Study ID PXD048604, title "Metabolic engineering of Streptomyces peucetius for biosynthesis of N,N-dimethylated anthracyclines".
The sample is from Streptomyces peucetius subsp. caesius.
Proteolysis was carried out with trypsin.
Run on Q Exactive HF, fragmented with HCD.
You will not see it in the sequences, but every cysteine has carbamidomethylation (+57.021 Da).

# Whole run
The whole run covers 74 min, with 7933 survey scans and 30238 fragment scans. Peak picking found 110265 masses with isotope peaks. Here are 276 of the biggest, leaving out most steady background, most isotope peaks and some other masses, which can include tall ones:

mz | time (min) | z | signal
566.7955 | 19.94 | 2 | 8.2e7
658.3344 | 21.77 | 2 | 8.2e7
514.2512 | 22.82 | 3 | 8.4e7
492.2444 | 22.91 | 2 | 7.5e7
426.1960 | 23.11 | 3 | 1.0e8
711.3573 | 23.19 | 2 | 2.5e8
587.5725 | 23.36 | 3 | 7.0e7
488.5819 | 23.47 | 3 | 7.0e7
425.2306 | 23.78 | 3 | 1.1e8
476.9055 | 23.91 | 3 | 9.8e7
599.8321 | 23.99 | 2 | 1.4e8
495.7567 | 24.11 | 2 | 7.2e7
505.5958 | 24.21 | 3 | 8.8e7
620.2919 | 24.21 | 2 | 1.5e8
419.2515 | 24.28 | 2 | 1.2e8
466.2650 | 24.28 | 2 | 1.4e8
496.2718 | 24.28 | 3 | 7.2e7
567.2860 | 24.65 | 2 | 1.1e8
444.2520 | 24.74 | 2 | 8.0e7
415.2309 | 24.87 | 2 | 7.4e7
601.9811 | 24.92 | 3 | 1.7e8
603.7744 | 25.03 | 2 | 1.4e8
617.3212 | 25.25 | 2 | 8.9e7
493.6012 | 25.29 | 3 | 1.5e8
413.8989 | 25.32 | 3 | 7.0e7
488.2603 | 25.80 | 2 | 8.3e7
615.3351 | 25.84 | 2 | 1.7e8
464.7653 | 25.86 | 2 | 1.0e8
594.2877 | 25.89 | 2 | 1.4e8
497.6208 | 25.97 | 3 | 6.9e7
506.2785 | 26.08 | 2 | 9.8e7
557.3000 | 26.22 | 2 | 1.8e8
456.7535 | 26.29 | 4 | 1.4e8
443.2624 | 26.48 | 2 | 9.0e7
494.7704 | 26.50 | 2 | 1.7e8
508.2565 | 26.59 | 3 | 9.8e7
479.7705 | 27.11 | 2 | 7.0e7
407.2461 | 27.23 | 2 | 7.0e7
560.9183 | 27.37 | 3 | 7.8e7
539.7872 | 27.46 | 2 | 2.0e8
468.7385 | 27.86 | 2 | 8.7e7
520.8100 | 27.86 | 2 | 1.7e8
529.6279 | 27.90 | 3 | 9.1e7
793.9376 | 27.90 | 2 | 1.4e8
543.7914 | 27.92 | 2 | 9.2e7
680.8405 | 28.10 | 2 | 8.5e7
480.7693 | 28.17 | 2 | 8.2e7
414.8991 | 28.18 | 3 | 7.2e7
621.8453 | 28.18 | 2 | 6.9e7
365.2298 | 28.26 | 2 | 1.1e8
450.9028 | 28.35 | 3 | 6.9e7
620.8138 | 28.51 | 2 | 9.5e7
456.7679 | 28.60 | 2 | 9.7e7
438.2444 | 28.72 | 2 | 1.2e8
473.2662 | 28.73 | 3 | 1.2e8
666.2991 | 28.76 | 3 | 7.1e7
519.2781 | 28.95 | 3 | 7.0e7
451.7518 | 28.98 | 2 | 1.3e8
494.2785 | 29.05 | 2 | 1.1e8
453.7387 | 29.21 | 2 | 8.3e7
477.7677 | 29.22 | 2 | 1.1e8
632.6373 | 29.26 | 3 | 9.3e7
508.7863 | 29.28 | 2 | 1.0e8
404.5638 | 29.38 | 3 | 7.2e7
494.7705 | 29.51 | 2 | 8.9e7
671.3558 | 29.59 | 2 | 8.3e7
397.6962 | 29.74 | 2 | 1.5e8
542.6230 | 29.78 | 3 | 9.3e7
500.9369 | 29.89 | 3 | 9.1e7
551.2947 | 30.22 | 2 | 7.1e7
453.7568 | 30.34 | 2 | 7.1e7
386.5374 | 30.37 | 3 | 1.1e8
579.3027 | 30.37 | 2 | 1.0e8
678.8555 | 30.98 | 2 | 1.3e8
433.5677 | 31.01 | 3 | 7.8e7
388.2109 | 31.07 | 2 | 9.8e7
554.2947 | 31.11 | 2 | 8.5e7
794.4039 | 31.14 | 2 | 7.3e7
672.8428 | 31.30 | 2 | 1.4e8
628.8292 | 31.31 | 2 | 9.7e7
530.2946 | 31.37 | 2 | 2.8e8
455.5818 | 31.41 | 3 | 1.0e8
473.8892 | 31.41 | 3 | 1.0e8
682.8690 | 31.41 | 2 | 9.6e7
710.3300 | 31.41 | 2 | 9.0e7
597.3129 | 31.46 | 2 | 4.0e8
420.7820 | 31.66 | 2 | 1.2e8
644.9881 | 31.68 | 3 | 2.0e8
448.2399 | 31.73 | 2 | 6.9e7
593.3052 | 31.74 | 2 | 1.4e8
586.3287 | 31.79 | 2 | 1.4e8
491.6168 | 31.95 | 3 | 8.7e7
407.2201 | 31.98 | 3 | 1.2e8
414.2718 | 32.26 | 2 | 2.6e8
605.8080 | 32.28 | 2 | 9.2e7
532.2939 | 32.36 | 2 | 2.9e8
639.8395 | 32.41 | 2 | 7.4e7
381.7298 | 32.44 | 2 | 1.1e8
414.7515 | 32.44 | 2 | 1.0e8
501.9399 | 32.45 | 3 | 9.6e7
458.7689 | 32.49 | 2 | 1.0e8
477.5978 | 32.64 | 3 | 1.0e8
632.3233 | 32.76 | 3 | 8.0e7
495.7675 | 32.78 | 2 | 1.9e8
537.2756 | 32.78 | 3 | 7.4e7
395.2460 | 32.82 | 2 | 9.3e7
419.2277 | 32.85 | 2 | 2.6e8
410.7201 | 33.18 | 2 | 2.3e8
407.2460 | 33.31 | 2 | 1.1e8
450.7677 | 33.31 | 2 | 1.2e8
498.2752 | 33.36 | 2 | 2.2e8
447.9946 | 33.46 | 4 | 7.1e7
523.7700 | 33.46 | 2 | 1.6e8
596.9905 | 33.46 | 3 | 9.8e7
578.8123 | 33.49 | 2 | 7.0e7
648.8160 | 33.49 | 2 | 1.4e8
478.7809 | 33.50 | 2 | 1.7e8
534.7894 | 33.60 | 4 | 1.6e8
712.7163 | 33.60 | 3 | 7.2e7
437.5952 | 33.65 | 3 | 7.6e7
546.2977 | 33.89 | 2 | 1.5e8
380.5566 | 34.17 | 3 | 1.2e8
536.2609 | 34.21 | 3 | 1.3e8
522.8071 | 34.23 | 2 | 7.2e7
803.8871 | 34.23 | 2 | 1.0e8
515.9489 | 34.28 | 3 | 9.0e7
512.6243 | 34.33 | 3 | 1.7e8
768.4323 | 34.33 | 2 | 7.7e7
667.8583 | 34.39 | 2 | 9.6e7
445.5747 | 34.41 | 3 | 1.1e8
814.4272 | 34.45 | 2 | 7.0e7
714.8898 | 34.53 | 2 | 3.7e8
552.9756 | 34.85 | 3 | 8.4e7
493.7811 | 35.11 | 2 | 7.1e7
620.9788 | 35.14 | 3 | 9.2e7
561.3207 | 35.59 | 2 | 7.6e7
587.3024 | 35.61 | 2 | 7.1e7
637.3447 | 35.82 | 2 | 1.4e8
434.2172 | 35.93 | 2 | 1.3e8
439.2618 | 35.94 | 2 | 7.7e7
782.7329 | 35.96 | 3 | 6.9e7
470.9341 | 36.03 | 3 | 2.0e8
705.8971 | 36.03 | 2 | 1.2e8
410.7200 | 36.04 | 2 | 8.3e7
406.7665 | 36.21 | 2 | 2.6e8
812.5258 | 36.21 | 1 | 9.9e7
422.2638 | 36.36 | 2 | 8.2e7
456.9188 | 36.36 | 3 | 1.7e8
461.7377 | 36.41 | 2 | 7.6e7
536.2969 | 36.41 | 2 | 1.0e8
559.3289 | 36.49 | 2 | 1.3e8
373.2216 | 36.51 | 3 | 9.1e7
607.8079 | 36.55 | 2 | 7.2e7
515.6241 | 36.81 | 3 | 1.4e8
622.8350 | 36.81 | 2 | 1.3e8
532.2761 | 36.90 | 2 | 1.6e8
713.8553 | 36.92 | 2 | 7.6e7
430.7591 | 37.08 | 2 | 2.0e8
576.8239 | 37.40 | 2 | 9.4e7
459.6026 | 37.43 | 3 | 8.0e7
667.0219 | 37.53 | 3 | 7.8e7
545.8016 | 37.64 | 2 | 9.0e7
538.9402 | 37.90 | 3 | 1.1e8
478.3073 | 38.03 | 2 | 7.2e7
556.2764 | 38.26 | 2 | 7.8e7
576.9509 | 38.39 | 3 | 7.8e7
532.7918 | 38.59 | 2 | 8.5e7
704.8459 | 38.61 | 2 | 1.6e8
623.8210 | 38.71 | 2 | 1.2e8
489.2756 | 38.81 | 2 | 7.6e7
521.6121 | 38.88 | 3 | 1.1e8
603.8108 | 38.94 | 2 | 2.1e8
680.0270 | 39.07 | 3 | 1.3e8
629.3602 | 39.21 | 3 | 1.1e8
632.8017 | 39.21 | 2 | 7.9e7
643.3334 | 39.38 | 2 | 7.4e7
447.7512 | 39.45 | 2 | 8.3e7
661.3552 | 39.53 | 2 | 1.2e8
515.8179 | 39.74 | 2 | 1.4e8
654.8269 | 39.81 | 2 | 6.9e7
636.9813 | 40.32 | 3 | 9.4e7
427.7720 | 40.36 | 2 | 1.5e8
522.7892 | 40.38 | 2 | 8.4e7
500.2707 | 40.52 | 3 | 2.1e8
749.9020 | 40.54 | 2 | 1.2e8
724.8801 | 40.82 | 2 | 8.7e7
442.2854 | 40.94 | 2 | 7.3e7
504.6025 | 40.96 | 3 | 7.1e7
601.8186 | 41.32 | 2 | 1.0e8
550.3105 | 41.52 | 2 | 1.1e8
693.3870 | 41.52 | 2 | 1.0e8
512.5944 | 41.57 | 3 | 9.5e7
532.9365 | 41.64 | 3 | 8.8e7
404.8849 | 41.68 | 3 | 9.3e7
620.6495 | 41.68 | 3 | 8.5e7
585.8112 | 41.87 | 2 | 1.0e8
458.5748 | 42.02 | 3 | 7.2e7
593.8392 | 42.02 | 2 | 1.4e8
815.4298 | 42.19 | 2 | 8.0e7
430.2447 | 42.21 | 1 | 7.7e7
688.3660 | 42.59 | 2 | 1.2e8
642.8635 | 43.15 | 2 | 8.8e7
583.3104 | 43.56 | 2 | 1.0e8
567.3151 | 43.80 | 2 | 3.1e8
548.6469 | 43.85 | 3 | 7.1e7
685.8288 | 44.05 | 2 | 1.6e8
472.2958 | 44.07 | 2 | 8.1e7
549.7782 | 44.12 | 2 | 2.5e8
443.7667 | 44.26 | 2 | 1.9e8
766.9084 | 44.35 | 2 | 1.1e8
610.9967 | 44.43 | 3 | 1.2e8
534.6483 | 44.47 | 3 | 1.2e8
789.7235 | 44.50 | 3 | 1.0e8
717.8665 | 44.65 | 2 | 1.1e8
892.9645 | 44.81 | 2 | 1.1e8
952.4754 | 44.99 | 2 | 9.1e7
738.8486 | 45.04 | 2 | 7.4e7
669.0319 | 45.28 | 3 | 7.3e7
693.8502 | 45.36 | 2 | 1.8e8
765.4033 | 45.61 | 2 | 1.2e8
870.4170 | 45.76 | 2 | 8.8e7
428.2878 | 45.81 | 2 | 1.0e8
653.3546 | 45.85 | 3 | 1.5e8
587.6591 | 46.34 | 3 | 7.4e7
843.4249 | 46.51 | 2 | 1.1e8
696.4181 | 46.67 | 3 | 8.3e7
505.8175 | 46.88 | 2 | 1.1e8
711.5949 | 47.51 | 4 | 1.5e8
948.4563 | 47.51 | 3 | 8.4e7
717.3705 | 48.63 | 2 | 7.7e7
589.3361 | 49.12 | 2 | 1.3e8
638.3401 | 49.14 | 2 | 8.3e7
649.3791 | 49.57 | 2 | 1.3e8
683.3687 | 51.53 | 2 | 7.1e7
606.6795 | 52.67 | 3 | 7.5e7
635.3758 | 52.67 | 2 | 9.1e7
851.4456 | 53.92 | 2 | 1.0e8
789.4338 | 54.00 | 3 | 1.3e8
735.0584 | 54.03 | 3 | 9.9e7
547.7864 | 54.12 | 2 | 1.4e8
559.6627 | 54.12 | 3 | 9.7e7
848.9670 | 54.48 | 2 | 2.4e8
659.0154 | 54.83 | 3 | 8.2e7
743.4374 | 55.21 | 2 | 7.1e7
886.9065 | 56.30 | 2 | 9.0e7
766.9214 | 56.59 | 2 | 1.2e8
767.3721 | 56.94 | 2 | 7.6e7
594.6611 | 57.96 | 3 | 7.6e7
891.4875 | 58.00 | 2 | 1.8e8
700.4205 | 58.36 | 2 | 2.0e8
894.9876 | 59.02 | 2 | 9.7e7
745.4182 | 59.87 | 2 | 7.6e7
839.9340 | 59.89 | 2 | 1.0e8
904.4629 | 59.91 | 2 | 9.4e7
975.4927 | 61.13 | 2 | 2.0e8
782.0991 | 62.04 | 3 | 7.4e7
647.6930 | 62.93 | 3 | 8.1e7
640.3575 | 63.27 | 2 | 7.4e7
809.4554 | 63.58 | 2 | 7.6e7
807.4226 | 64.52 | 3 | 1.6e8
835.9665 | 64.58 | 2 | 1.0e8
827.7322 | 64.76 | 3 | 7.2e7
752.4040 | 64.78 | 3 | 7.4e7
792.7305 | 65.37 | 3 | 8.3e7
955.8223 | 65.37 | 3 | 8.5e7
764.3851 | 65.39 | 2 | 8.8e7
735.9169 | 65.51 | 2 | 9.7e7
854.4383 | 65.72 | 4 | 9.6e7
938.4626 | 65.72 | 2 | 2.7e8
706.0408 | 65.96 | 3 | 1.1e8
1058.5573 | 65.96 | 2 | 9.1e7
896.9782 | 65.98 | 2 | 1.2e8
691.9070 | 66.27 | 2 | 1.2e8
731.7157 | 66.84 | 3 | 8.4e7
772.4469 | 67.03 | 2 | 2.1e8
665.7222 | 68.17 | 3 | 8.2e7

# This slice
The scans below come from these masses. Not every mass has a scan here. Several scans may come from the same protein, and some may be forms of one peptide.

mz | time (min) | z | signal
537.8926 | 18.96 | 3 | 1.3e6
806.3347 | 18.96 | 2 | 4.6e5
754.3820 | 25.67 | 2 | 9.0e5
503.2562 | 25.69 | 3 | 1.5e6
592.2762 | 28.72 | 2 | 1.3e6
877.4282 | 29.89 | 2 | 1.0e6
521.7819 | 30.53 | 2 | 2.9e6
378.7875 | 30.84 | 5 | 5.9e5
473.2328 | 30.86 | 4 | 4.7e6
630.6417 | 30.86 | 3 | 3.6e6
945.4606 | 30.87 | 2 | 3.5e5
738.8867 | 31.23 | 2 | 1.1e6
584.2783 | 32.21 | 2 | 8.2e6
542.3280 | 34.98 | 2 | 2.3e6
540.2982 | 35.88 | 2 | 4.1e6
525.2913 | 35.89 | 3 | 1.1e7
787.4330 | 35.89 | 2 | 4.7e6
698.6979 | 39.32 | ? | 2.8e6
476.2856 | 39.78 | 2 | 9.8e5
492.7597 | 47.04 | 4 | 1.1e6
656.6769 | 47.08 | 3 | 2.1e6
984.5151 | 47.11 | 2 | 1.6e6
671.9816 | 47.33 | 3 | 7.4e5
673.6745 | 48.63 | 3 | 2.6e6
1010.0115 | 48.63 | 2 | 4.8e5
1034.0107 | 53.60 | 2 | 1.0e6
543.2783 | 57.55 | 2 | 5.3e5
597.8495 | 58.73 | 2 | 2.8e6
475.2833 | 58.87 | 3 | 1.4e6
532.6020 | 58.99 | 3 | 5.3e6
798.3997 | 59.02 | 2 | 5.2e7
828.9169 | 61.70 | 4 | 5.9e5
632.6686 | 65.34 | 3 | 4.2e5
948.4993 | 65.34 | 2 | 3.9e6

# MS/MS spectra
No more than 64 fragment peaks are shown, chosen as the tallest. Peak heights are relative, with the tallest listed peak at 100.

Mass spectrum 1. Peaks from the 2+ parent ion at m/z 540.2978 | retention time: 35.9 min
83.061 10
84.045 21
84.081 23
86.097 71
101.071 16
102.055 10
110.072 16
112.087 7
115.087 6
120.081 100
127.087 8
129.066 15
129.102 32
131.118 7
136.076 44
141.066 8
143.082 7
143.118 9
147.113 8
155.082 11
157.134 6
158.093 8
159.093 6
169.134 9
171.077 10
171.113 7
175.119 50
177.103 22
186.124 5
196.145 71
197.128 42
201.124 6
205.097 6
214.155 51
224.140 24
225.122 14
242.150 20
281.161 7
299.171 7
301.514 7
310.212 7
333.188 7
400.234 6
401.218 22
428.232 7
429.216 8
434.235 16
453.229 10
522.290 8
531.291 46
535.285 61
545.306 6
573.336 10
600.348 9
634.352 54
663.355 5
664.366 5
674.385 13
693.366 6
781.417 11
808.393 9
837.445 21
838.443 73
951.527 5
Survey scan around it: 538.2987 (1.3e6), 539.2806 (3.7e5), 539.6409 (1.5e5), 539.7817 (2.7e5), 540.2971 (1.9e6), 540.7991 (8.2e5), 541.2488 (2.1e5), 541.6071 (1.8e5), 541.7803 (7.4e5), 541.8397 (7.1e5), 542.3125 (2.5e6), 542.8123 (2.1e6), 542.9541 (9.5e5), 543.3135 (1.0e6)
Hits:
#1 QLGFVTTSAR | firm
From: Folate-binding protein (OGH68_16840, A0ABY6I7N1)
Fragment annotation: imm Q-NH3 (84.045), imm L/I (86.097), a1 (101.071), imm R-NH3 (112.087), imm F (120.081), int LG-CO (143.118), y1-NH3 (158.093), int LG (171.113), y1 (175.119), int GF-CO (177.103), int VT (201.124), int GF (205.097), a2 (214.155), b2-H2O (224.140), b2-NH3 (225.122), b2 (242.150), b3-H2O (281.161), b3 (299.171), y3 (333.188), b4-H2O (428.232), b4-NH3 (429.216), y4 (434.235), p-H2O++ (531.291), y5 (535.285), b5 (545.306), y6 (634.352), y7 (781.417), y8 (838.443), y9 (951.527)

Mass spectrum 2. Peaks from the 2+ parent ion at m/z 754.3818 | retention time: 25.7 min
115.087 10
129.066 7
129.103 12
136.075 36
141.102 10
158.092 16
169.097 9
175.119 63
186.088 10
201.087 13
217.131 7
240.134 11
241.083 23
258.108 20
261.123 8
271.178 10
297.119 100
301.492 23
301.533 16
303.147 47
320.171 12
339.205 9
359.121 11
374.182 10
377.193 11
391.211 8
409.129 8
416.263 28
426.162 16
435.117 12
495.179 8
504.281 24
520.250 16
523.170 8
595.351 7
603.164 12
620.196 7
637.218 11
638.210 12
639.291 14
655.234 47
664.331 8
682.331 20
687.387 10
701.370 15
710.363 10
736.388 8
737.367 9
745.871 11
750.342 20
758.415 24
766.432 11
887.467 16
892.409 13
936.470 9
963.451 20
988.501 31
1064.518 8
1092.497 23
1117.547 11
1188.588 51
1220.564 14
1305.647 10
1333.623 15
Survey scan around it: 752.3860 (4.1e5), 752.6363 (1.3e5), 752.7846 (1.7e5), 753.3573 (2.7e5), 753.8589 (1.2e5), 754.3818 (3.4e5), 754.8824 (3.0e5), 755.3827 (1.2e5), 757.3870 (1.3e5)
Hits:
#1 YRAETEAAAEQLR | firm
Fragment annotation: imm Y (136.075), y1-NH3 (158.092), y1 (175.119), int AE (201.087), int EQ (258.108), y2-NH3 (271.178), b2-NH3 (303.147), b2 (320.171), b3-NH3 (374.182), b3 (391.211), y3 (416.263), b4 (520.250), y12-NH3++ (664.331), y6 (687.387), p-NH3++ (745.871), b6 (750.342), y7 (758.415), y8 (887.467), b8 (892.409), b9 (963.451), y9 (988.501), b10 (1092.497), y10 (1117.547), y11 (1188.588), b11 (1220.564), a12 (1305.647), b12 (1333.623)

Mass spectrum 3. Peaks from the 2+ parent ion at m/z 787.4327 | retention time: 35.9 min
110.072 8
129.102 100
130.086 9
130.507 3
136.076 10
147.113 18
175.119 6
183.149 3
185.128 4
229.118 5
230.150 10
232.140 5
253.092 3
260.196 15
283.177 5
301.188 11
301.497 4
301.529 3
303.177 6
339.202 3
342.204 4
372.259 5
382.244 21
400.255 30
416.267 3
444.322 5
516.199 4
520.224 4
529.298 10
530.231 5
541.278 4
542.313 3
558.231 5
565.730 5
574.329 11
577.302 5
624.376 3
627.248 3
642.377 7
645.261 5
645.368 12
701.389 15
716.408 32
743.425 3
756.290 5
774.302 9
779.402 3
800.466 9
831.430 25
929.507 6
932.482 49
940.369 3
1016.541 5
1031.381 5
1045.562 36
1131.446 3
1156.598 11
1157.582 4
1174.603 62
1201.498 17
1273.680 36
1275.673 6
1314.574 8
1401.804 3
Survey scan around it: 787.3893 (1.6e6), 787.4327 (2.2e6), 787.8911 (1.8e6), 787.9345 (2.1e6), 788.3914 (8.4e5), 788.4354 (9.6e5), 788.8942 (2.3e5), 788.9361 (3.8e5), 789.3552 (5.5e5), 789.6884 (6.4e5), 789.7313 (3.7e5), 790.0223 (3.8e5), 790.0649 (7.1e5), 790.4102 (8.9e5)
Hits:
#1 ATKVELTDAAGTLAGR | firm
Fragment annotation: y1 (175.119), int LA (185.128), int VE (229.118), int TK (230.150), y2 (232.140), b3-H2O (283.177), b3 (301.188), y3 (303.177), int VEL (342.204), a4 (372.259), b4-H2O (382.244), b4 (400.255), y4 (416.267), b5 (529.298), y6 (574.329), b6-H2O (624.376), b6 (642.377), y7 (645.368), y14++ (701.389), y8 (716.408), b7 (743.425), y9 (831.430), b9 (929.507), y10 (932.482), y11 (1045.562), y12-H2O (1156.598), y12-NH3 (1157.582), y12 (1174.603), y13 (1273.680)

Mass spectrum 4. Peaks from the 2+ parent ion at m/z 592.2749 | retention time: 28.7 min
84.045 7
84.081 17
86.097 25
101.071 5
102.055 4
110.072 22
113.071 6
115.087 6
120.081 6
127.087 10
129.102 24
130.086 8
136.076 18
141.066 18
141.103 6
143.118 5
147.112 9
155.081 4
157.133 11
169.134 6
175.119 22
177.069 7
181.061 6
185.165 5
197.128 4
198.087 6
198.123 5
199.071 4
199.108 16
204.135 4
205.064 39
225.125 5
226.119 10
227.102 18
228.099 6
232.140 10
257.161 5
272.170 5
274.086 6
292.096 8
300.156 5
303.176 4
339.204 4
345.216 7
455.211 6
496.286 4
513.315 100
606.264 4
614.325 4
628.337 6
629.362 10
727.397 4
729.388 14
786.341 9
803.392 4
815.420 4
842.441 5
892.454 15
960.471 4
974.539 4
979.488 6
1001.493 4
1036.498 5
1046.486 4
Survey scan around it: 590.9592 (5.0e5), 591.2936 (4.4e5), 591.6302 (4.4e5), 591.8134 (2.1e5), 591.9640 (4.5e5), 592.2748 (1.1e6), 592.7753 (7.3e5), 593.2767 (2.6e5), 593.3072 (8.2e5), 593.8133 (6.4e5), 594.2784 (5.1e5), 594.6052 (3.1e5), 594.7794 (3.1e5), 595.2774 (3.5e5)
Hits:
#1 M[+15.9949]GSYTDPAGIR | firm
Fragment annotation: imm L/I (86.097), imm Y (136.076), b2-CH4SO (141.066), y1 (175.119), a2 (177.069), b2 (205.064), int PAG (226.119), b3-CH4SO (228.099), y5++ (257.161), b3-H2O (274.086), b3 (292.096), int PAGI (339.204), y5-NH3 (496.286), y5 (513.315), y6 (628.337), y7 (729.388), y8 (892.454), y9 (979.488), y10 (1036.498)

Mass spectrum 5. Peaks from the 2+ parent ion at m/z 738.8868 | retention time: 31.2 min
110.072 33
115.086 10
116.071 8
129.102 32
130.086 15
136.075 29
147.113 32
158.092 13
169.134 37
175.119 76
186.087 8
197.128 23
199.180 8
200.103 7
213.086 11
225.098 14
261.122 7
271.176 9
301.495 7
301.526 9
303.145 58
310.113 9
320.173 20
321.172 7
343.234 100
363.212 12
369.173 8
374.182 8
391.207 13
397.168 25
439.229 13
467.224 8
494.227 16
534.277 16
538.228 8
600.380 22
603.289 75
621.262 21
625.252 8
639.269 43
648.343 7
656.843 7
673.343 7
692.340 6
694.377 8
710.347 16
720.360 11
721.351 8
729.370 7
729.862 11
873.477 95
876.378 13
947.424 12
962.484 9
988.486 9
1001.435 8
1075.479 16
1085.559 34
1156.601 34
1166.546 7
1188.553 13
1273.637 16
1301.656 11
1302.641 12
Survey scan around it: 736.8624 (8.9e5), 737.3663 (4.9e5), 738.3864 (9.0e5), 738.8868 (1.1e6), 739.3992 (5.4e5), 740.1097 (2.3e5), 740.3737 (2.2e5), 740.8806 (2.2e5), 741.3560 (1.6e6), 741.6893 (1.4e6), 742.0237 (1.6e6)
Hits:
#1 YRAPDGSEAQLIR selected as M+1 | firm
From: SUKH-4 family immunity protein (OGH68_14425, A0ABY6I9A0)
Fragment annotation: imm Y (136.075), y1-NH3 (158.092), y1 (175.119), int AQ (200.103), int PD (213.086), y2-NH3 (271.176), b2-NH3 (303.145), b2 (320.173), a3 (363.212), b3-NH3 (374.182), b3 (391.207), y10-H2O++ (534.277), y5 (600.380), b5 (603.289), y12-NH3++ (648.343), y12++ (656.843), p-H2O++ (729.370), p-NH3++ (729.862), y8 (873.477), b8 (876.378), b9 (947.424), b10 (1075.479), y10 (1085.559), y11 (1156.601), b11 (1188.553), b12 (1301.656)

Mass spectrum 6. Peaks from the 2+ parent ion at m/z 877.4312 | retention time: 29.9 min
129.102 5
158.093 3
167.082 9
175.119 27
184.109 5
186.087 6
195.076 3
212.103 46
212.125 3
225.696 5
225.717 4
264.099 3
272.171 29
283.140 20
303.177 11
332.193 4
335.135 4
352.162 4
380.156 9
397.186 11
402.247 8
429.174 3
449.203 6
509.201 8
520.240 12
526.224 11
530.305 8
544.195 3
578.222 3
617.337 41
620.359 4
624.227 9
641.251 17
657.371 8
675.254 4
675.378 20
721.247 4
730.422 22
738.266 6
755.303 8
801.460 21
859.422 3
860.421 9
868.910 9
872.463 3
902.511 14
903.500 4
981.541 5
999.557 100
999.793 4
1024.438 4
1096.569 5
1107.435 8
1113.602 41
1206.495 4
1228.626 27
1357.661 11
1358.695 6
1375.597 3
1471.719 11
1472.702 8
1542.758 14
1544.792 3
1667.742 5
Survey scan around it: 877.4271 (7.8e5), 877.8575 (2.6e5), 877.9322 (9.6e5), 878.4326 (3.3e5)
Hits:
#1 PNANEDNPTALSQVQR | firm
From: CCA tRNA nucleotidyltransferase (OGH68_18555, A0ABY6IBP5)
Fragment annotation: y1-NH3 (158.093), y1 (175.119), a2 (184.109), int NA (186.087), b2-NH3 (195.076), b2 (212.103), b3 (283.140), y2 (303.177), b4-NH3 (380.156), b4 (397.186), y3 (402.247), int NANE (429.174), b5-NH3 (509.201), b5 (526.224), y4 (530.305), y5 (617.337), b6-NH3 (624.227), b6 (641.251), y6 (730.422), b7-NH3 (738.266), b7 (755.303), y7 (801.460), p-NH3++ (868.910), y8 (902.511), y9-H2O (981.541), y9 (999.557), b10 (1024.438), y10-NH3 (1096.569), y10 (1113.602), y11 (1228.626), y12 (1357.661), y13 (1471.719), y14 (1542.758)

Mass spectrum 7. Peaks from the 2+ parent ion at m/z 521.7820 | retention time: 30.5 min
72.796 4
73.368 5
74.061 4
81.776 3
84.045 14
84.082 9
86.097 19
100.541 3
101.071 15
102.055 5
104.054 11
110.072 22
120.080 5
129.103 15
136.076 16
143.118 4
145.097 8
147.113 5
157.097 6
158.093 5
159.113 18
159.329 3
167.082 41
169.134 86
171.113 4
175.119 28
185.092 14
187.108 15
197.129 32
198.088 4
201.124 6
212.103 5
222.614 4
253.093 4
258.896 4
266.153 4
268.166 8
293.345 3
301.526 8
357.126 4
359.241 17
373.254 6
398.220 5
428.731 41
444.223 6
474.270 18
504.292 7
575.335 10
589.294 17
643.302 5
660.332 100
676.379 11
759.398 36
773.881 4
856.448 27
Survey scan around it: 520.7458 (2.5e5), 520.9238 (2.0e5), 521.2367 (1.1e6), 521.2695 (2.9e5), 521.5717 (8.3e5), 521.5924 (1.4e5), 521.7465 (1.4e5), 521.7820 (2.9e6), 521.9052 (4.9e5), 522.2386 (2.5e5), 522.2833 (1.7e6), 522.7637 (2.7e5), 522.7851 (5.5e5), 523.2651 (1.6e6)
Hits:
#1 VSPVADDLAR | firm
From: CCA tRNA nucleotidyltransferase (OGH68_18555, A0ABY6IBP5)
Fragment annotation: imm L/I (86.097), int VA-CO (143.118), int SP-CO (157.097), y1-NH3 (158.093), a2 (159.113), int SP-H2O (167.082), int PV-CO (169.134), int VA (171.113), y1 (175.119), int SP (185.092), b2 (187.108), int PV (197.129), b3-H2O (266.153), int PVA (268.166), y3 (359.241), y8++ (428.731), y4 (474.270), y5 (589.294), y6-NH3 (643.302), y6 (660.332), y7 (759.398), y8 (856.448)

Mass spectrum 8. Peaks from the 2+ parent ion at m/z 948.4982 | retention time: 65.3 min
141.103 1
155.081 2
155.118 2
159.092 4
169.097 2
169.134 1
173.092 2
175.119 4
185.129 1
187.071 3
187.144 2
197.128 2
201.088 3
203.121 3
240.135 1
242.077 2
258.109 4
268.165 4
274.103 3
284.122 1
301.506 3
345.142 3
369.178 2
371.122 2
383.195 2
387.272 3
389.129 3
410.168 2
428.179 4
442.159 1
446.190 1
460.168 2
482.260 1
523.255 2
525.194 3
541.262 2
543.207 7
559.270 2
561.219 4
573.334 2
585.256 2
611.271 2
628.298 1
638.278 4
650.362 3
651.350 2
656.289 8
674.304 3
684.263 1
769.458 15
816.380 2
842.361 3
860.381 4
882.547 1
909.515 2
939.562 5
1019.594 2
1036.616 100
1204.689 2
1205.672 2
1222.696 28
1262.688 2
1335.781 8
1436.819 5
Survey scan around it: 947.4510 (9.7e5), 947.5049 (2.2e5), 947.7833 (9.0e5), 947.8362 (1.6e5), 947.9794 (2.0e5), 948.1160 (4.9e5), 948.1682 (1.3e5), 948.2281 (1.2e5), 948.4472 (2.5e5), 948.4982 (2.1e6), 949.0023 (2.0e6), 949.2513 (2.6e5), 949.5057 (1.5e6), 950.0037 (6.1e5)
Hits:
#1 DSGEATLWPGLPVGEVIR | firm
From: SUKH-4 family immunity protein (OGH68_14425, A0ABY6I9A0)
Fragment annotation: int PG (155.081), imm W (159.092), int PV-CO (169.134), int AT (173.092), y1 (175.119), int GE (187.071), int PV (197.128), int EA (201.088), b3-H2O (242.077), int GEA (258.109), int PGL (268.165), int SGE (274.103), int SGEA (345.142), b4-H2O (371.122), int PVGE (383.195), y3 (387.272), b4 (389.129), b5-H2O (442.159), b5 (460.168), int PVGEV (482.260), b6-H2O (543.207), b6 (561.219), y5 (573.334), b7-H2O (656.289), b7 (674.304), y7 (769.458), b8-H2O (842.361), b8 (860.381), y8 (882.547), y9 (939.562), y10-NH3 (1019.594), y10 (1036.616), y11-H2O (1204.689), y11-NH3 (1205.672), y11 (1222.696), y12 (1335.781), y13 (1436.819)

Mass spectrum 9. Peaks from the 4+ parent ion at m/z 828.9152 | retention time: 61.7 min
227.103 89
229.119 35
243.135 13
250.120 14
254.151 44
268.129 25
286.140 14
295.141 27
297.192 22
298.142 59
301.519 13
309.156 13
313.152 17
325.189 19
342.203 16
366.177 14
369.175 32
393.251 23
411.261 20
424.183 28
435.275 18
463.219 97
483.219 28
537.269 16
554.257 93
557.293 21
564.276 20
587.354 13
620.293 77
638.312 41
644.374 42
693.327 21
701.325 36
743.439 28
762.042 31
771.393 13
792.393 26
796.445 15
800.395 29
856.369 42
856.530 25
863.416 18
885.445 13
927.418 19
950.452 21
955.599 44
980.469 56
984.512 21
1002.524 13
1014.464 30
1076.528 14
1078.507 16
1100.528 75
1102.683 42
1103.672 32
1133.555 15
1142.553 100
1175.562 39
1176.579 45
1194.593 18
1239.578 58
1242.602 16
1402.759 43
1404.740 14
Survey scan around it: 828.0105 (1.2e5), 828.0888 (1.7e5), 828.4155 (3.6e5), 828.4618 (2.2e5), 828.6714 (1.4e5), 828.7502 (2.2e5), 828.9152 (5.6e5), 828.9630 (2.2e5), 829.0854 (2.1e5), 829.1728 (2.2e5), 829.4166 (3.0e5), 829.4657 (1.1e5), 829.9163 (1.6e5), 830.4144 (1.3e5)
Hits:
#1 MSPTSPLLSLPGAVPAEGRDEGVAAHYGDLFR selected as M+2 | tentative
From: Folate-binding protein (OGH68_16840, A0ABY6I7N1), if the peptide is right
Fragment annotation: y3 (435.275), y22+++ (762.042), y18++ (980.469), y22-H2O++ (1133.555), y22++ (1142.553), y24++ (1242.602)

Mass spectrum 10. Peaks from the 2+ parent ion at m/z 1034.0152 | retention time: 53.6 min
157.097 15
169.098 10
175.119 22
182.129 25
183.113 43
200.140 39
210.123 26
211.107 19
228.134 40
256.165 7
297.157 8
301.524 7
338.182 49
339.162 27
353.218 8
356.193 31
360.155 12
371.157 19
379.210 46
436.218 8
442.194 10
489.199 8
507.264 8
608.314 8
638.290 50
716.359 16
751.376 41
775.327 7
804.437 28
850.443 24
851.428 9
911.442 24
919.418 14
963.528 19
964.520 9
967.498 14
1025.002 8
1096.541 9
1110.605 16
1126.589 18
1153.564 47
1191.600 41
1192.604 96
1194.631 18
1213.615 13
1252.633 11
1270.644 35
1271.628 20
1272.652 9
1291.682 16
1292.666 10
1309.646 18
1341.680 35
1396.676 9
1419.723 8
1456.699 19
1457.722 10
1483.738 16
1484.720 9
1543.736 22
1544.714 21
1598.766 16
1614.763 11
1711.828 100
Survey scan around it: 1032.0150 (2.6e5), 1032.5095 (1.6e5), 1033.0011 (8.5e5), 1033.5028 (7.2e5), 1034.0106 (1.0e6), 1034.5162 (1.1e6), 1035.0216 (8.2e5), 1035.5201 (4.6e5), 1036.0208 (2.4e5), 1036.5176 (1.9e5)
Hits:
#1 QVQPASDAGSYLVIGSDFGR | firm
From: SUKH-4 family immunity protein (OGH68_14425, A0ABY6I9A0)
Fragment annotation: int PA (169.098), y1 (175.119), a2 (200.140), b2-H2O (210.123), b2-NH3 (211.107), b2 (228.134), int QPA (297.157), b3-H2O (338.182), b3-NH3 (339.162), b3 (356.193), int PASD (371.157), y3 (379.210), b4-NH3 (436.218), int PASDA (442.194), y6 (638.290), y7 (751.376), y8 (850.443), y18-H2O++ (911.442), y9 (963.528), p-H2O++ (1025.002), y10 (1126.589), y11 (1213.615), y12-H2O (1252.633), y12 (1270.644), y13 (1341.680), y14 (1456.699), y15 (1543.736), y16 (1614.763), y17 (1711.828)

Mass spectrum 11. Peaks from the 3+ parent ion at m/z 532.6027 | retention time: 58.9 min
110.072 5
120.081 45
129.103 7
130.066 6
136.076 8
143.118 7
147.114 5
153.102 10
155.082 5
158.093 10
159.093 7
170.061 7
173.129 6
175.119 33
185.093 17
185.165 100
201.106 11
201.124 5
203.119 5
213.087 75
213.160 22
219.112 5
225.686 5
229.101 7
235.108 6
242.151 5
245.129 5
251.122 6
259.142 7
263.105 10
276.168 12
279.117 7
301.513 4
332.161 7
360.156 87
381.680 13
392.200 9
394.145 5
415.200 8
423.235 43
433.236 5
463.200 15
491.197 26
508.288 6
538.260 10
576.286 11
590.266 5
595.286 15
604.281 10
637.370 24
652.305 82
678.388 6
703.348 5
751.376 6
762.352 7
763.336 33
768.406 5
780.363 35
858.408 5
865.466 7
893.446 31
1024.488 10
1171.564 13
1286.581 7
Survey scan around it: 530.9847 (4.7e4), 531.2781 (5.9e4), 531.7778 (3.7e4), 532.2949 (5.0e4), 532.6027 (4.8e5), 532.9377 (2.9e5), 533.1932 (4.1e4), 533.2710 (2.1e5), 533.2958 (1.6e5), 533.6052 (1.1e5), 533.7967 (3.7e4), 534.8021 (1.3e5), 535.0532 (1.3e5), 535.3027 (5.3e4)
Hits:
#1 VIPDFMLQGGDFTR | firm
Fragment annotation: imm F (120.081), y1-NH3 (158.093), y1 (175.119), int PD-CO (185.093), a2 (185.165), int PD (213.087), b2 (213.160), int DF-CO (235.108), int LQ (242.151), int FM-CO (251.122), y2-NH3 (259.142), int DF (263.105), y2 (276.168), int FM (279.117), int PDF (360.156), y7-H2O++ (381.680), int FML (392.200), int DFM (394.145), y3 (423.235), int PDFM (491.197), y4 (538.260), y5 (595.286), int PDFML (604.281), y6 (652.305), b6 (703.348), y7-H2O (762.352), y7-NH3 (763.336), y7 (780.363), y8 (893.446), y9 (1024.488), y10 (1171.564), y11 (1286.581)

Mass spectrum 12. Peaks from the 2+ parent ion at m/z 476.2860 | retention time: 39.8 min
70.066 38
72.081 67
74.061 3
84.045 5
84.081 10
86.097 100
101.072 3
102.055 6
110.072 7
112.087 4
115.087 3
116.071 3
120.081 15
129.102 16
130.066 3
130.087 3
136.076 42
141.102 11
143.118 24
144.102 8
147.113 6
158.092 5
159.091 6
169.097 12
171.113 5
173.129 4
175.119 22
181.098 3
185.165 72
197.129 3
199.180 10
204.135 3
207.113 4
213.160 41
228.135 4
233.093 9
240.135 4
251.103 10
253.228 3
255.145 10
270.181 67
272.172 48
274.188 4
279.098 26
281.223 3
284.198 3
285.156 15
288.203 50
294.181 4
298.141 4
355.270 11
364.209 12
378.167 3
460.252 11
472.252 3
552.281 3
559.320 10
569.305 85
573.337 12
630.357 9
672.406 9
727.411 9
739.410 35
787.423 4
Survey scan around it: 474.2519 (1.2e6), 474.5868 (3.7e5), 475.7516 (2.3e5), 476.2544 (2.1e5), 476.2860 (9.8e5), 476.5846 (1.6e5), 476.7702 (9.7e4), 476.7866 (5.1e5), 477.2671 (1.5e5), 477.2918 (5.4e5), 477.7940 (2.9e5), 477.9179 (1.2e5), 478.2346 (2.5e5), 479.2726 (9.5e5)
Hits:
#1 VLGLPAEPR | firm
From: Acyl-CoA dehydrogenase family protein (OGH68_34460, A0ABY6IGC8)
Fragment annotation: imm P (70.066), imm V (72.081), imm E-H2O (84.045), imm L/I (86.097), imm E (102.055), imm R-NH3 (112.087), int PA-CO (141.102), int LG-CO (143.118), y1-NH3 (158.092), int PA (169.097), int LG (171.113), y1 (175.119), a2 (185.165), b2 (213.160), y2-NH3 (255.145), b3 (270.181), y2 (272.172), int LGL (284.198), y5++ (285.156), int PAE (298.141), y4 (472.252), y5-NH3 (552.281), y5 (569.305), y7 (739.410)
Likely interfering peptide: YDVIGDIR (2+, m/z 475.75): b2 (279.098), y2 (288.203), b3 (378.167), y4 (460.252), y5 (573.337), y6 (672.406)

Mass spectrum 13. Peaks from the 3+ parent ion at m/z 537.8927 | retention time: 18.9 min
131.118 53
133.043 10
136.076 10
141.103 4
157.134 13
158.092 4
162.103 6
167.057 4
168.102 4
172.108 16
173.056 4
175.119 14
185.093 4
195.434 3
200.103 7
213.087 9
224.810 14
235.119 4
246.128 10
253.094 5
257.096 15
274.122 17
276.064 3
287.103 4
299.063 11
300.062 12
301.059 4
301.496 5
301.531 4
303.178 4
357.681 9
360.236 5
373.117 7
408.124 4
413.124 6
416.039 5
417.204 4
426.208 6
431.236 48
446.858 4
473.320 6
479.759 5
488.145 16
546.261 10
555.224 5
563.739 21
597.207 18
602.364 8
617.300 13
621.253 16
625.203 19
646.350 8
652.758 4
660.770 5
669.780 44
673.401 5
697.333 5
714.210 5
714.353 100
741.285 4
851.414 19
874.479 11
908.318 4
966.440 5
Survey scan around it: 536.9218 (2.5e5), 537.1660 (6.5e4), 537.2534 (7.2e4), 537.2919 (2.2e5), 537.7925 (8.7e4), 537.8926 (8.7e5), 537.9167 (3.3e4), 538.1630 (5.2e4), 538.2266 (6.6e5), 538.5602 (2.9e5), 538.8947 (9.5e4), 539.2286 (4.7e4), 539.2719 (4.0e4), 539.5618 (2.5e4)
Hits:
#1 ICPDCDHPADGAGAR | firm
Fragment annotation: imm C(cam) (133.043), y1-NH3 (158.092), int DG (173.056), y1 (175.119), int PD-CO (185.093), int AGA (200.103), int PD (213.087), int HP (235.119), a2 (246.128), int DH (253.094), b2 (274.122), int DC (276.064), y3 (303.178), y8++ (357.681), int CPD (373.117), int CDH (413.124), y9-H2O++ (417.204), y9++ (426.208), y5 (431.236), y13+++ (446.858), int PDCD (488.145), y6 (546.261), y11-NH3++ (555.224), y11++ (563.739), y7 (617.300), y12++ (621.253), int PDCDH (625.203), y13-H2O++ (660.770), y13++ (669.780), y8-NH3 (697.333), y8 (714.353), y14-NH3++ (741.285), y9 (851.414), y10 (966.440)

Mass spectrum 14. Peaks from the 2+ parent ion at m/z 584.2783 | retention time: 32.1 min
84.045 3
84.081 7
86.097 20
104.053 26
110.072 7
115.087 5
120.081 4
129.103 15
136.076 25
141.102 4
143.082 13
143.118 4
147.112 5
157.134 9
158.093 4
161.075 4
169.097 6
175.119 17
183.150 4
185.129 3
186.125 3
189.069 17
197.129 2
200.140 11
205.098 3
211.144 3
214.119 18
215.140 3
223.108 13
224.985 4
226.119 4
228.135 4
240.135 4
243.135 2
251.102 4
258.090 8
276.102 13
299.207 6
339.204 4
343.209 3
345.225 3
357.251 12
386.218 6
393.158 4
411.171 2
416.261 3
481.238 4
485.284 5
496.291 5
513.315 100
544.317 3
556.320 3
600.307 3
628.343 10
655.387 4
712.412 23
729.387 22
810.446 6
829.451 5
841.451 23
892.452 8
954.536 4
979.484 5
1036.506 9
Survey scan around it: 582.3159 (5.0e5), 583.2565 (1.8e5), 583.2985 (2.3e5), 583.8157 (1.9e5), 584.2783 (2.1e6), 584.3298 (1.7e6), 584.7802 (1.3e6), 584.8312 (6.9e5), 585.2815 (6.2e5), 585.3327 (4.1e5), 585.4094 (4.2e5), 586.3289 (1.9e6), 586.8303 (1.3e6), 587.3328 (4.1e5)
Relative to scan 4, this peptide measures about 15.99 Da lighter. The peaks in common include scan 4's y1, y5, y6, y7, y8, y9 and y10. Shifted by that mass: scan 4's b2 to 189.069, b3 to 276.102.
Hits:
#1 MGSYTDPAGIR | firm
Fragment annotation: imm L/I (86.097), imm M (104.053), imm Y (136.076), int PA-CO (141.102), y1-NH3 (158.093), a2 (161.075), int PA (169.097), y1 (175.119), b2 (189.069), int SY-CO (223.108), int PAG (226.119), int SY (251.102), b3-H2O (258.090), b3 (276.102), int PAGI (339.204), y3 (345.225), y4 (416.261), y9-H2O++ (481.238), y5-NH3 (496.291), y5 (513.315), y6 (628.343), y7 (729.387), y8 (892.452), y9 (979.484), y10 (1036.506)
Likely interfering peptide: AAAIEGAVVGGPR (2+, m/z 584.33): b2 (143.082), b3 (214.119), y4 (386.218), y5 (485.284), y7 (655.387), y8 (712.412), y9 (841.451), y10 (954.536)

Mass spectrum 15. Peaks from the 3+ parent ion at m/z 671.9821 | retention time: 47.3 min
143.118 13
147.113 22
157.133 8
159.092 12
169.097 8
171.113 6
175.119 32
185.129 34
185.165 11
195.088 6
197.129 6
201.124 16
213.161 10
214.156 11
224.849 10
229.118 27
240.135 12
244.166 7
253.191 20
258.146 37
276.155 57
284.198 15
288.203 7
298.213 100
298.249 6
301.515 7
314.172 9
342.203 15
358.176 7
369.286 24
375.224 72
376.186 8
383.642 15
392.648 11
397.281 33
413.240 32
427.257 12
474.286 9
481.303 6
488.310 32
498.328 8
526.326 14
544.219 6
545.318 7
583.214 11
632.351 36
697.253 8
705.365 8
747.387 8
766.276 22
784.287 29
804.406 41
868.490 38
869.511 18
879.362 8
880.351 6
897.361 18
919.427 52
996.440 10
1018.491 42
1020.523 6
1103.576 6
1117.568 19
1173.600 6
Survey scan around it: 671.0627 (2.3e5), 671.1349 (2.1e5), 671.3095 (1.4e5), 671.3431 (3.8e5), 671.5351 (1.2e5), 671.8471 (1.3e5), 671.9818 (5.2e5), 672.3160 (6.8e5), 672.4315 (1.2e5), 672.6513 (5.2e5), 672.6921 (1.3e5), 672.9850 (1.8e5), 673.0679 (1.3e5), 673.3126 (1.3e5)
Hits:
#1 GHSDDANSLVVDGDSAWLR | firm
Fragment annotation: imm W (159.092), y1 (175.119), b2 (195.088), y2 (288.203), int VVD (314.172), b8-H2O++ (383.642), b8++ (392.648), int LVVD (427.257), y3 (474.286), y4 (545.318), b6 (583.214), y5 (632.351), b7 (697.253), y6 (747.387), b8-H2O (766.276), b8 (784.287), y7 (804.406), b9-H2O (879.362), b9-NH3 (880.351), b9 (897.361), y8 (919.427), b10 (996.440), y9 (1018.491), y10 (1117.568)

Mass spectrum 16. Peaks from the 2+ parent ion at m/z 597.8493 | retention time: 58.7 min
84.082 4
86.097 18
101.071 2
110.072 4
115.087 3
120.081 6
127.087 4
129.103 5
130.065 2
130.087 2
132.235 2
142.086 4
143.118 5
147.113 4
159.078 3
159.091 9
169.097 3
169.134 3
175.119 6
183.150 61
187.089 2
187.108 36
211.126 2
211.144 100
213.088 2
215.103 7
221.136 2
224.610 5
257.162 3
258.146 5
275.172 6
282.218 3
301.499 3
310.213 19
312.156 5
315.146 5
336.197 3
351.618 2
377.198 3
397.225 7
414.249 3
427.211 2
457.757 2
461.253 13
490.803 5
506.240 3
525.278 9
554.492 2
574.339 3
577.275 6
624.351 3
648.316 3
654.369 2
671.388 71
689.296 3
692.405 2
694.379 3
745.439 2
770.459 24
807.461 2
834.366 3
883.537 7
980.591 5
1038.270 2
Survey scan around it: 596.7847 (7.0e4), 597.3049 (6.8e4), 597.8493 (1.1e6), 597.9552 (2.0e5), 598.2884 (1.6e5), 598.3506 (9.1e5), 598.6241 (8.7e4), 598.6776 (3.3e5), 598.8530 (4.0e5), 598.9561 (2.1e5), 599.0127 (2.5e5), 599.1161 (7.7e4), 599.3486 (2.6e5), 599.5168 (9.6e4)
Hits:
#1 DVPLVPLWQK | firm
Fragment annotation: imm K-NH3 (84.082), imm L/I (86.097), imm Q (101.071), y1-H2O (129.103), y1-NH3 (130.087), y1 (147.113), imm W (159.091), int PL-CO (183.150), a2 (187.108), int PL (211.144), b2 (215.103), y2-H2O (257.162), y2-NH3 (258.146), y2 (275.172), int VPL (310.213), b3 (312.156), int WQ (315.146), y5++ (336.197), int PLW (397.225), y3 (461.253), y8++ (490.803), y4 (574.339), y5-NH3 (654.369), y5 (671.388), y6 (770.459), y7 (883.537), y8 (980.591)

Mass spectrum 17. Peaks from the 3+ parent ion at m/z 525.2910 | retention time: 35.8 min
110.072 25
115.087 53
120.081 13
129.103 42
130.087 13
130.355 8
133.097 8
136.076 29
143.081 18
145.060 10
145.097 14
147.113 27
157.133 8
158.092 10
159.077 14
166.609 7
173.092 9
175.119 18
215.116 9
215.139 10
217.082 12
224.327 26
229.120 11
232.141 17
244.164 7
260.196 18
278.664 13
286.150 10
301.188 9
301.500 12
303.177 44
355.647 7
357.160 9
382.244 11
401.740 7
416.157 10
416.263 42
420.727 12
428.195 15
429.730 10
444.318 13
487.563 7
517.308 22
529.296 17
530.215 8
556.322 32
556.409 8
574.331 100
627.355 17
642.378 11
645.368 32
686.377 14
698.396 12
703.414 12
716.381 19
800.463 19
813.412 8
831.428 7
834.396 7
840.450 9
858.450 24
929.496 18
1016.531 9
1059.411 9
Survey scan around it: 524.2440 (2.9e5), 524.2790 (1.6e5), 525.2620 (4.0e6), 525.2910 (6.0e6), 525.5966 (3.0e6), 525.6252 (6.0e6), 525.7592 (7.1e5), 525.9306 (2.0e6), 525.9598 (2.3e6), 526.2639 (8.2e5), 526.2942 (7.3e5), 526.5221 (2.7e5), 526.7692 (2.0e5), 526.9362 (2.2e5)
The same neutral mass as scan 3, in a different charge state and at about the same time. Shared peaks include scan 3's b9, y1, y2, y3, y4, y6, y7 and y9.
Hits:
#1 ATKVELTDAAGTLAGR | firm
Fragment annotation: int AA-CO (115.087), int AA (143.081), a2 (145.097), y1-NH3 (158.092), int GT (159.077), b2 (173.092), y1 (175.119), y2-NH3 (215.116), int LT (215.139), int TD (217.082), int VE (229.120), y2 (232.141), y6-H2O++ (278.664), y3-NH3 (286.150), b3 (301.188), y3 (303.177), b4-H2O (382.244), y4 (416.263), b8-H2O++ (420.727), b8++ (429.730), y5 (517.308), b5 (529.296), y6-H2O (556.322), y6 (574.331), y7-H2O (627.355), b6 (642.378), y7 (645.368), y8-H2O (698.396), y9-H2O (813.412), y9 (831.428), b8-H2O (840.450), b8 (858.450), b9 (929.496)

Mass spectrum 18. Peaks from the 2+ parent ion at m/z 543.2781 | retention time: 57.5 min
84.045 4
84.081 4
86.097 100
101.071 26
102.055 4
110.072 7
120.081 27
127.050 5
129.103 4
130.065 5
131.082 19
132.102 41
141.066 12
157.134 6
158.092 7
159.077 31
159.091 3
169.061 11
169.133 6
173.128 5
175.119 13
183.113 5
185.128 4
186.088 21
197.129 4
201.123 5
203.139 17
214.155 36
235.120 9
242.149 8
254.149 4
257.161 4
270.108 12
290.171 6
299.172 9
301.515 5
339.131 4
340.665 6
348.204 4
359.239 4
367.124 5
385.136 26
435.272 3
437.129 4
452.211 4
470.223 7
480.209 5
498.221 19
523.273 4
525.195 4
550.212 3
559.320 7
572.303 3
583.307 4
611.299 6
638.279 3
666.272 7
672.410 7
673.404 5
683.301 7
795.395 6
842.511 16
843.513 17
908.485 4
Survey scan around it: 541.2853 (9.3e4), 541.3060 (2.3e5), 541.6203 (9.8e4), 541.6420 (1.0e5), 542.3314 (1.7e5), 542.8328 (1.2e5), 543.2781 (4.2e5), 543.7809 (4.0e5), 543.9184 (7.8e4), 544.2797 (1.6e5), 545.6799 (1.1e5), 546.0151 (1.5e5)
Hits: unassigned

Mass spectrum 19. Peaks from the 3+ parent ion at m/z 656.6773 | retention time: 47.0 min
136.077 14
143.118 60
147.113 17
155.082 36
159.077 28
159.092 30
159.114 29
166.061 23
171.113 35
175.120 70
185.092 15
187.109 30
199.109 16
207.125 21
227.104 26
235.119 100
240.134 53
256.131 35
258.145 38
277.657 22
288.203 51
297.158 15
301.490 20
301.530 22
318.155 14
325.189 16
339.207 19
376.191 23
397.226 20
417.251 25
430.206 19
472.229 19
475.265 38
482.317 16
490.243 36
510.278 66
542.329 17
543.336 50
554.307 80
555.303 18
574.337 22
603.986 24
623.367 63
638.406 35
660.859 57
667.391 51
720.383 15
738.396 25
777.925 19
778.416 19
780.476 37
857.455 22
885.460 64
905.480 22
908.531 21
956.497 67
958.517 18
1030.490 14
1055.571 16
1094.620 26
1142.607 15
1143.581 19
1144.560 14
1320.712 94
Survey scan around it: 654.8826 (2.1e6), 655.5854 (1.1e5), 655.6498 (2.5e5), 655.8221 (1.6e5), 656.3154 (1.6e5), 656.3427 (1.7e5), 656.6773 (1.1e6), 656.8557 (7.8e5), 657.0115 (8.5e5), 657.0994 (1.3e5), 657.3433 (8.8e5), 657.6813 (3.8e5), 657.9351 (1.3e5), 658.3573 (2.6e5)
Hits:
#1 SAPGTPHPEWQILHELR | firm
From: SUKH-4 family immunity protein (OGH68_14425, A0ABY6I9A0)
Fragment annotation: b2 (159.077), imm W (159.092), y1 (175.120), b3 (256.131), y4++ (277.657), y2 (288.203), y3 (417.251), int PGTPH (490.243), y4 (554.307), y15+++ (603.986), y10++ (660.859), y5 (667.391), y11-H2O++ (720.383), y6 (780.476), y15++ (905.480), y7 (908.531), y8 (1094.620), y10 (1320.712)
Likely interfering peptide: GLSVAFDLPTHR (2+, m/z 656.86): b2 (171.113), b3 (258.145), y4 (510.278), y5 (623.367), y6 (738.396), y7 (885.460), y8 (956.497), y9 (1055.571), y10 (1142.607)

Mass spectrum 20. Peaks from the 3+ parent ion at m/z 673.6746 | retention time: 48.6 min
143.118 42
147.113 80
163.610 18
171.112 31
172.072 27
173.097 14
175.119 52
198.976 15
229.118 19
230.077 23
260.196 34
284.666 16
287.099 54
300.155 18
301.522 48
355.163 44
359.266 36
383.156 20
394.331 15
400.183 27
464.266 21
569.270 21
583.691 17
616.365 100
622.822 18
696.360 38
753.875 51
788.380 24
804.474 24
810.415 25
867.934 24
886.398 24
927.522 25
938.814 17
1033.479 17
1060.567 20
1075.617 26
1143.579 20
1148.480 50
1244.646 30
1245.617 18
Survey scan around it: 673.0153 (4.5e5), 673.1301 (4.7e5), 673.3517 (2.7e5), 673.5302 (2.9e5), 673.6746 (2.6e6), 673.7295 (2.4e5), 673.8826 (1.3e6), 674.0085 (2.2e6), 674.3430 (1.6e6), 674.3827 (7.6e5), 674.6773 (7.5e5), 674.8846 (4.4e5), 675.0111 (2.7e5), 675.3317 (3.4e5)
Hits:
#1 LGNDLDFTTDARPEDVLK | firm
From: CCA tRNA nucleotidyltransferase (OGH68_18555, A0ABY6IBP5)
Fragment annotation: a2 (143.118), y1 (147.113), b2 (171.112), int GN (172.072), int DL (229.118), int ND (230.077), y2 (260.196), int GND (287.099), y3 (359.266), b4-NH3 (383.156), b4 (400.183), y8++ (464.266), y11++ (622.822), y12++ (696.360), y13++ (753.875), y14++ (810.415), y15++ (867.934), y8 (927.522), y11 (1244.646)

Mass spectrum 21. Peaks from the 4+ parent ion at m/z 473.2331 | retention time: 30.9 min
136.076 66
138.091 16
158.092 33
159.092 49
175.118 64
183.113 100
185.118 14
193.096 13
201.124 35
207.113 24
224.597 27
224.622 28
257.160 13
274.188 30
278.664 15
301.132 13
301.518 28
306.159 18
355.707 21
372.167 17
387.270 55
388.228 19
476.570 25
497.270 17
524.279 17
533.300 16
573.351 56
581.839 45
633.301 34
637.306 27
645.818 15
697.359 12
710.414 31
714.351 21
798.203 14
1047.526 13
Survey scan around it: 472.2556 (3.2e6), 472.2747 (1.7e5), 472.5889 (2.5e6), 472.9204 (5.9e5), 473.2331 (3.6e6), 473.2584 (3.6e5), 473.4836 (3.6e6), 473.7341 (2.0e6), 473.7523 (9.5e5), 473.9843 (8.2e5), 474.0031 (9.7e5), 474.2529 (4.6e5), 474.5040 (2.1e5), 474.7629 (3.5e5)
Hits:
#1 EVAYHQDHAEHWLVR | firm
Fragment annotation: imm Y (136.076), y1-NH3 (158.092), imm W (159.092), y1 (175.118), a2 (201.124), y2-NH3 (257.160), y2 (274.188), y4-NH3++ (278.664), int YH (301.132), y5++ (355.707), int AYH (372.167), y3 (387.270), y11+++ (476.570), y8++ (524.279), y4 (573.351), y10-NH3++ (637.306), y10++ (645.818), y5 (710.414), y11++ (714.351)

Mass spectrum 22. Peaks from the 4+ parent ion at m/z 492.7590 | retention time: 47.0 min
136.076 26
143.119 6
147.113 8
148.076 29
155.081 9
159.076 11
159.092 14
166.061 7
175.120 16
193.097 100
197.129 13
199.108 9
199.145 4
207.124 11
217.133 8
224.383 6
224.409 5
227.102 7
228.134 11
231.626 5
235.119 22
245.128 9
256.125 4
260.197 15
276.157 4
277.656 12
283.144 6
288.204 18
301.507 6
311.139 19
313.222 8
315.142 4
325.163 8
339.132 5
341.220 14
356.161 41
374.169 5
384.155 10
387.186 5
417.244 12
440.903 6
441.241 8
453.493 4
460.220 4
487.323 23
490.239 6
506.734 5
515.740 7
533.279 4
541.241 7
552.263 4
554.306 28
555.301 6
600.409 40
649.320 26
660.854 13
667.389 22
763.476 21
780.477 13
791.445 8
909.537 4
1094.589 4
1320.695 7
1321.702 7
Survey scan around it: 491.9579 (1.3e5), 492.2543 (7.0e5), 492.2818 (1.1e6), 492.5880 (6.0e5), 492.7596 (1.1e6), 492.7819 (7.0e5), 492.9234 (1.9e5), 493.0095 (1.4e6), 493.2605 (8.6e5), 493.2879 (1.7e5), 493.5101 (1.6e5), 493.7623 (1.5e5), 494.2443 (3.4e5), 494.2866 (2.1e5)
The same neutral mass as scan 19, in a different charge state and at about the same time. Recurring here: that scan's y2, y3, y4, y4++, y5, y6, y10 and y10++.
Hits:
#1 SAPGTPHPEWQILHELR | firm
From: SUKH-4 family immunity protein (OGH68_14425, A0ABY6I9A0)
Fragment annotation: b2 (159.076), imm W (159.092), y1 (175.120), a3 (228.134), b3 (256.125), y4++ (277.656), y2 (288.204), y3 (417.244), y10+++ (440.903), y10+++ isotope (441.241), int PGTPH (490.239), int PEWQ (541.241), y4 (554.306), y10++ (660.854), y5 (667.389), y6 (780.477), y8 (1094.589), y10 (1320.695), y10 isotope (1321.702)

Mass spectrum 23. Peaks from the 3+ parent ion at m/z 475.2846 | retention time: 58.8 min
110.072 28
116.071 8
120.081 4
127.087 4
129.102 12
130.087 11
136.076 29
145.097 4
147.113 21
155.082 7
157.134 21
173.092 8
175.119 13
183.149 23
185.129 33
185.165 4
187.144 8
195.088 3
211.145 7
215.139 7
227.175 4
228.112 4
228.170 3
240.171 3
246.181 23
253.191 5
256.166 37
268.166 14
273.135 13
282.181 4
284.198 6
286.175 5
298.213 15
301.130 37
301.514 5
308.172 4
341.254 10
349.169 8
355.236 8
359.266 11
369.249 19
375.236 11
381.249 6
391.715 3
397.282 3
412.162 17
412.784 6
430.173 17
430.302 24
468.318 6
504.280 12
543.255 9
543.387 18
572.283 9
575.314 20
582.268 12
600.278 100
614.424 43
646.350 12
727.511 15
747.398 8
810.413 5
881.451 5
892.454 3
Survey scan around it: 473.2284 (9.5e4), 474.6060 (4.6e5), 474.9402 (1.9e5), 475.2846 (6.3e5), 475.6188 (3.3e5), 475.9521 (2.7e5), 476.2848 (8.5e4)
Hits:
#1 HYELGPIALALVK | firm
From: Folate-binding protein (OGH68_16840, A0ABY6I7N1)
Fragment annotation: imm H (110.072), int GP-CO (127.087), y1-H2O (129.102), y1-NH3 (130.087), imm Y (136.076), y1 (147.113), int GP (155.082), int PI-CO (183.149), int PI (211.145), y2-H2O (228.170), y2 (246.181), int ALA (256.166), int LGP (268.166), a2 (273.135), int PIA (282.181), int ALV (284.198), int IAL (298.213), b2 (301.130), y3-H2O (341.254), b6++ (349.169), y3 (359.266), int IALA (369.249), int LGPI (381.249), int LALV (397.282), b3-H2O (412.162), y8++ (412.784), b3 (430.173), y4 (430.302), b4 (543.255), y5 (543.387), a5 (572.283), b5-H2O (582.268), b5 (600.278), y6 (614.424), y7 (727.511), b7 (810.413), b8 (881.451)
Likely interfering peptide: LATILYTAAESLR (3+, m/z 474.61): y1 (175.119), b2 (185.129), b3 (286.175), y3 (375.236), y4 (504.280), y5 (575.314), y6 (646.350), y7 (747.398)

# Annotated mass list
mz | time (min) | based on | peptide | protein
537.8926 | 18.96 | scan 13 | ICPDCDHPADGAGAR | -
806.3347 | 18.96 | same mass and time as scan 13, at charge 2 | ICPDCDHPADGAGAR | -
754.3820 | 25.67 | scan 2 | YRAETEAAAEQLR | -
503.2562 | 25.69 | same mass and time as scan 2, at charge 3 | YRAETEAAAEQLR | -
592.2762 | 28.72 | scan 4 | M[+15.9949]GSYTDPAGIR | -
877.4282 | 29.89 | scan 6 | PNANEDNPTALSQVQR | CCA tRNA nucleotidyltransferase (A0ABY6IBP5)
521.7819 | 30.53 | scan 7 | VSPVADDLAR | CCA tRNA nucleotidyltransferase (A0ABY6IBP5)
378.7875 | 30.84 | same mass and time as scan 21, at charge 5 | EVAYHQDHAEHWLVR | -
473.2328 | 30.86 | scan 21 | EVAYHQDHAEHWLVR | -
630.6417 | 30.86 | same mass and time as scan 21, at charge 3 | EVAYHQDHAEHWLVR | -
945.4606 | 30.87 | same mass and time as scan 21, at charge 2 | EVAYHQDHAEHWLVR | -
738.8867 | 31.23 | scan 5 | YRAPDGSEAQLIR selected as M+1 | SUKH-4 family immunity protein (A0ABY6I9A0)
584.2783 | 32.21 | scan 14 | MGSYTDPAGIR | -
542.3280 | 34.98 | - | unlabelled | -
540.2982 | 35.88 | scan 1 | QLGFVTTSAR | Folate-binding protein (A0ABY6I7N1)
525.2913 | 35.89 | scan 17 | ATKVELTDAAGTLAGR | -
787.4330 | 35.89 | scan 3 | ATKVELTDAAGTLAGR | -
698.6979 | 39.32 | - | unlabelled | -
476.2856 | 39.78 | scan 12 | VLGLPAEPR | Acyl-CoA dehydrogenase family protein (A0ABY6IGC8)
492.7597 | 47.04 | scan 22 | SAPGTPHPEWQILHELR | SUKH-4 family immunity protein (A0ABY6I9A0)
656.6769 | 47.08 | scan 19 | SAPGTPHPEWQILHELR | SUKH-4 family immunity protein (A0ABY6I9A0)
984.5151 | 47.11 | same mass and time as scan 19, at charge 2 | SAPGTPHPEWQILHELR | SUKH-4 family immunity protein (A0ABY6I9A0)
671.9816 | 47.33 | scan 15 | GHSDDANSLVVDGDSAWLR | -
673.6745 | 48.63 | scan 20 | LGNDLDFTTDARPEDVLK | CCA tRNA nucleotidyltransferase (A0ABY6IBP5)
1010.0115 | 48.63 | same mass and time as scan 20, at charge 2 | LGNDLDFTTDARPEDVLK | CCA tRNA nucleotidyltransferase (A0ABY6IBP5)
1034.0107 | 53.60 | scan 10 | QVQPASDAGSYLVIGSDFGR | SUKH-4 family immunity protein (A0ABY6I9A0)
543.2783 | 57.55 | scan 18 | unlabelled | -
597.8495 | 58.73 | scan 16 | DVPLVPLWQK | -
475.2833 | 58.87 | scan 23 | HYELGPIALALVK | Folate-binding protein (A0ABY6I7N1)
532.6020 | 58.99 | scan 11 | VIPDFMLQGGDFTR | -
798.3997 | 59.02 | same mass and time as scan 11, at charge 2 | VIPDFMLQGGDFTR | -
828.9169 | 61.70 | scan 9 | MSPTSPLLSLPGAVPAEGRDEGVAAHYGDLFR selected as M+2 (only a guess) | Folate-binding protein (A0ABY6I7N1), if the peptide is right
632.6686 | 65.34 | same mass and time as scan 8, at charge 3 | DSGEATLWPGLPVGEVIR | SUKH-4 family immunity protein (A0ABY6I9A0)
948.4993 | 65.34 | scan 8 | DSGEATLWPGLPVGEVIR | SUKH-4 family immunity protein (A0ABY6I9A0)

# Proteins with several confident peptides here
- Scans 1 and 23: 2 peptides of Folate-binding protein (OGH68_16840, A0ABY6I7N1). These scans cover residues 277-299 of its 323 residues. Scan 9 may belong here too.
- Scans 5, 8, 10, 19 and 22: 4 peptides of SUKH-4 family immunity protein (OGH68_14425, A0ABY6I9A0). These scans cover residues 61-78, 617-629, 631-647 and 811-830 of its 927 residues.
- Scans 6, 7 and 20: 3 peptides of CCA tRNA nucleotidyltransferase (OGH68_18555, A0ABY6IBP5). These scans cover residues 2-17, 26-35 and 59-76 of its 488 residues.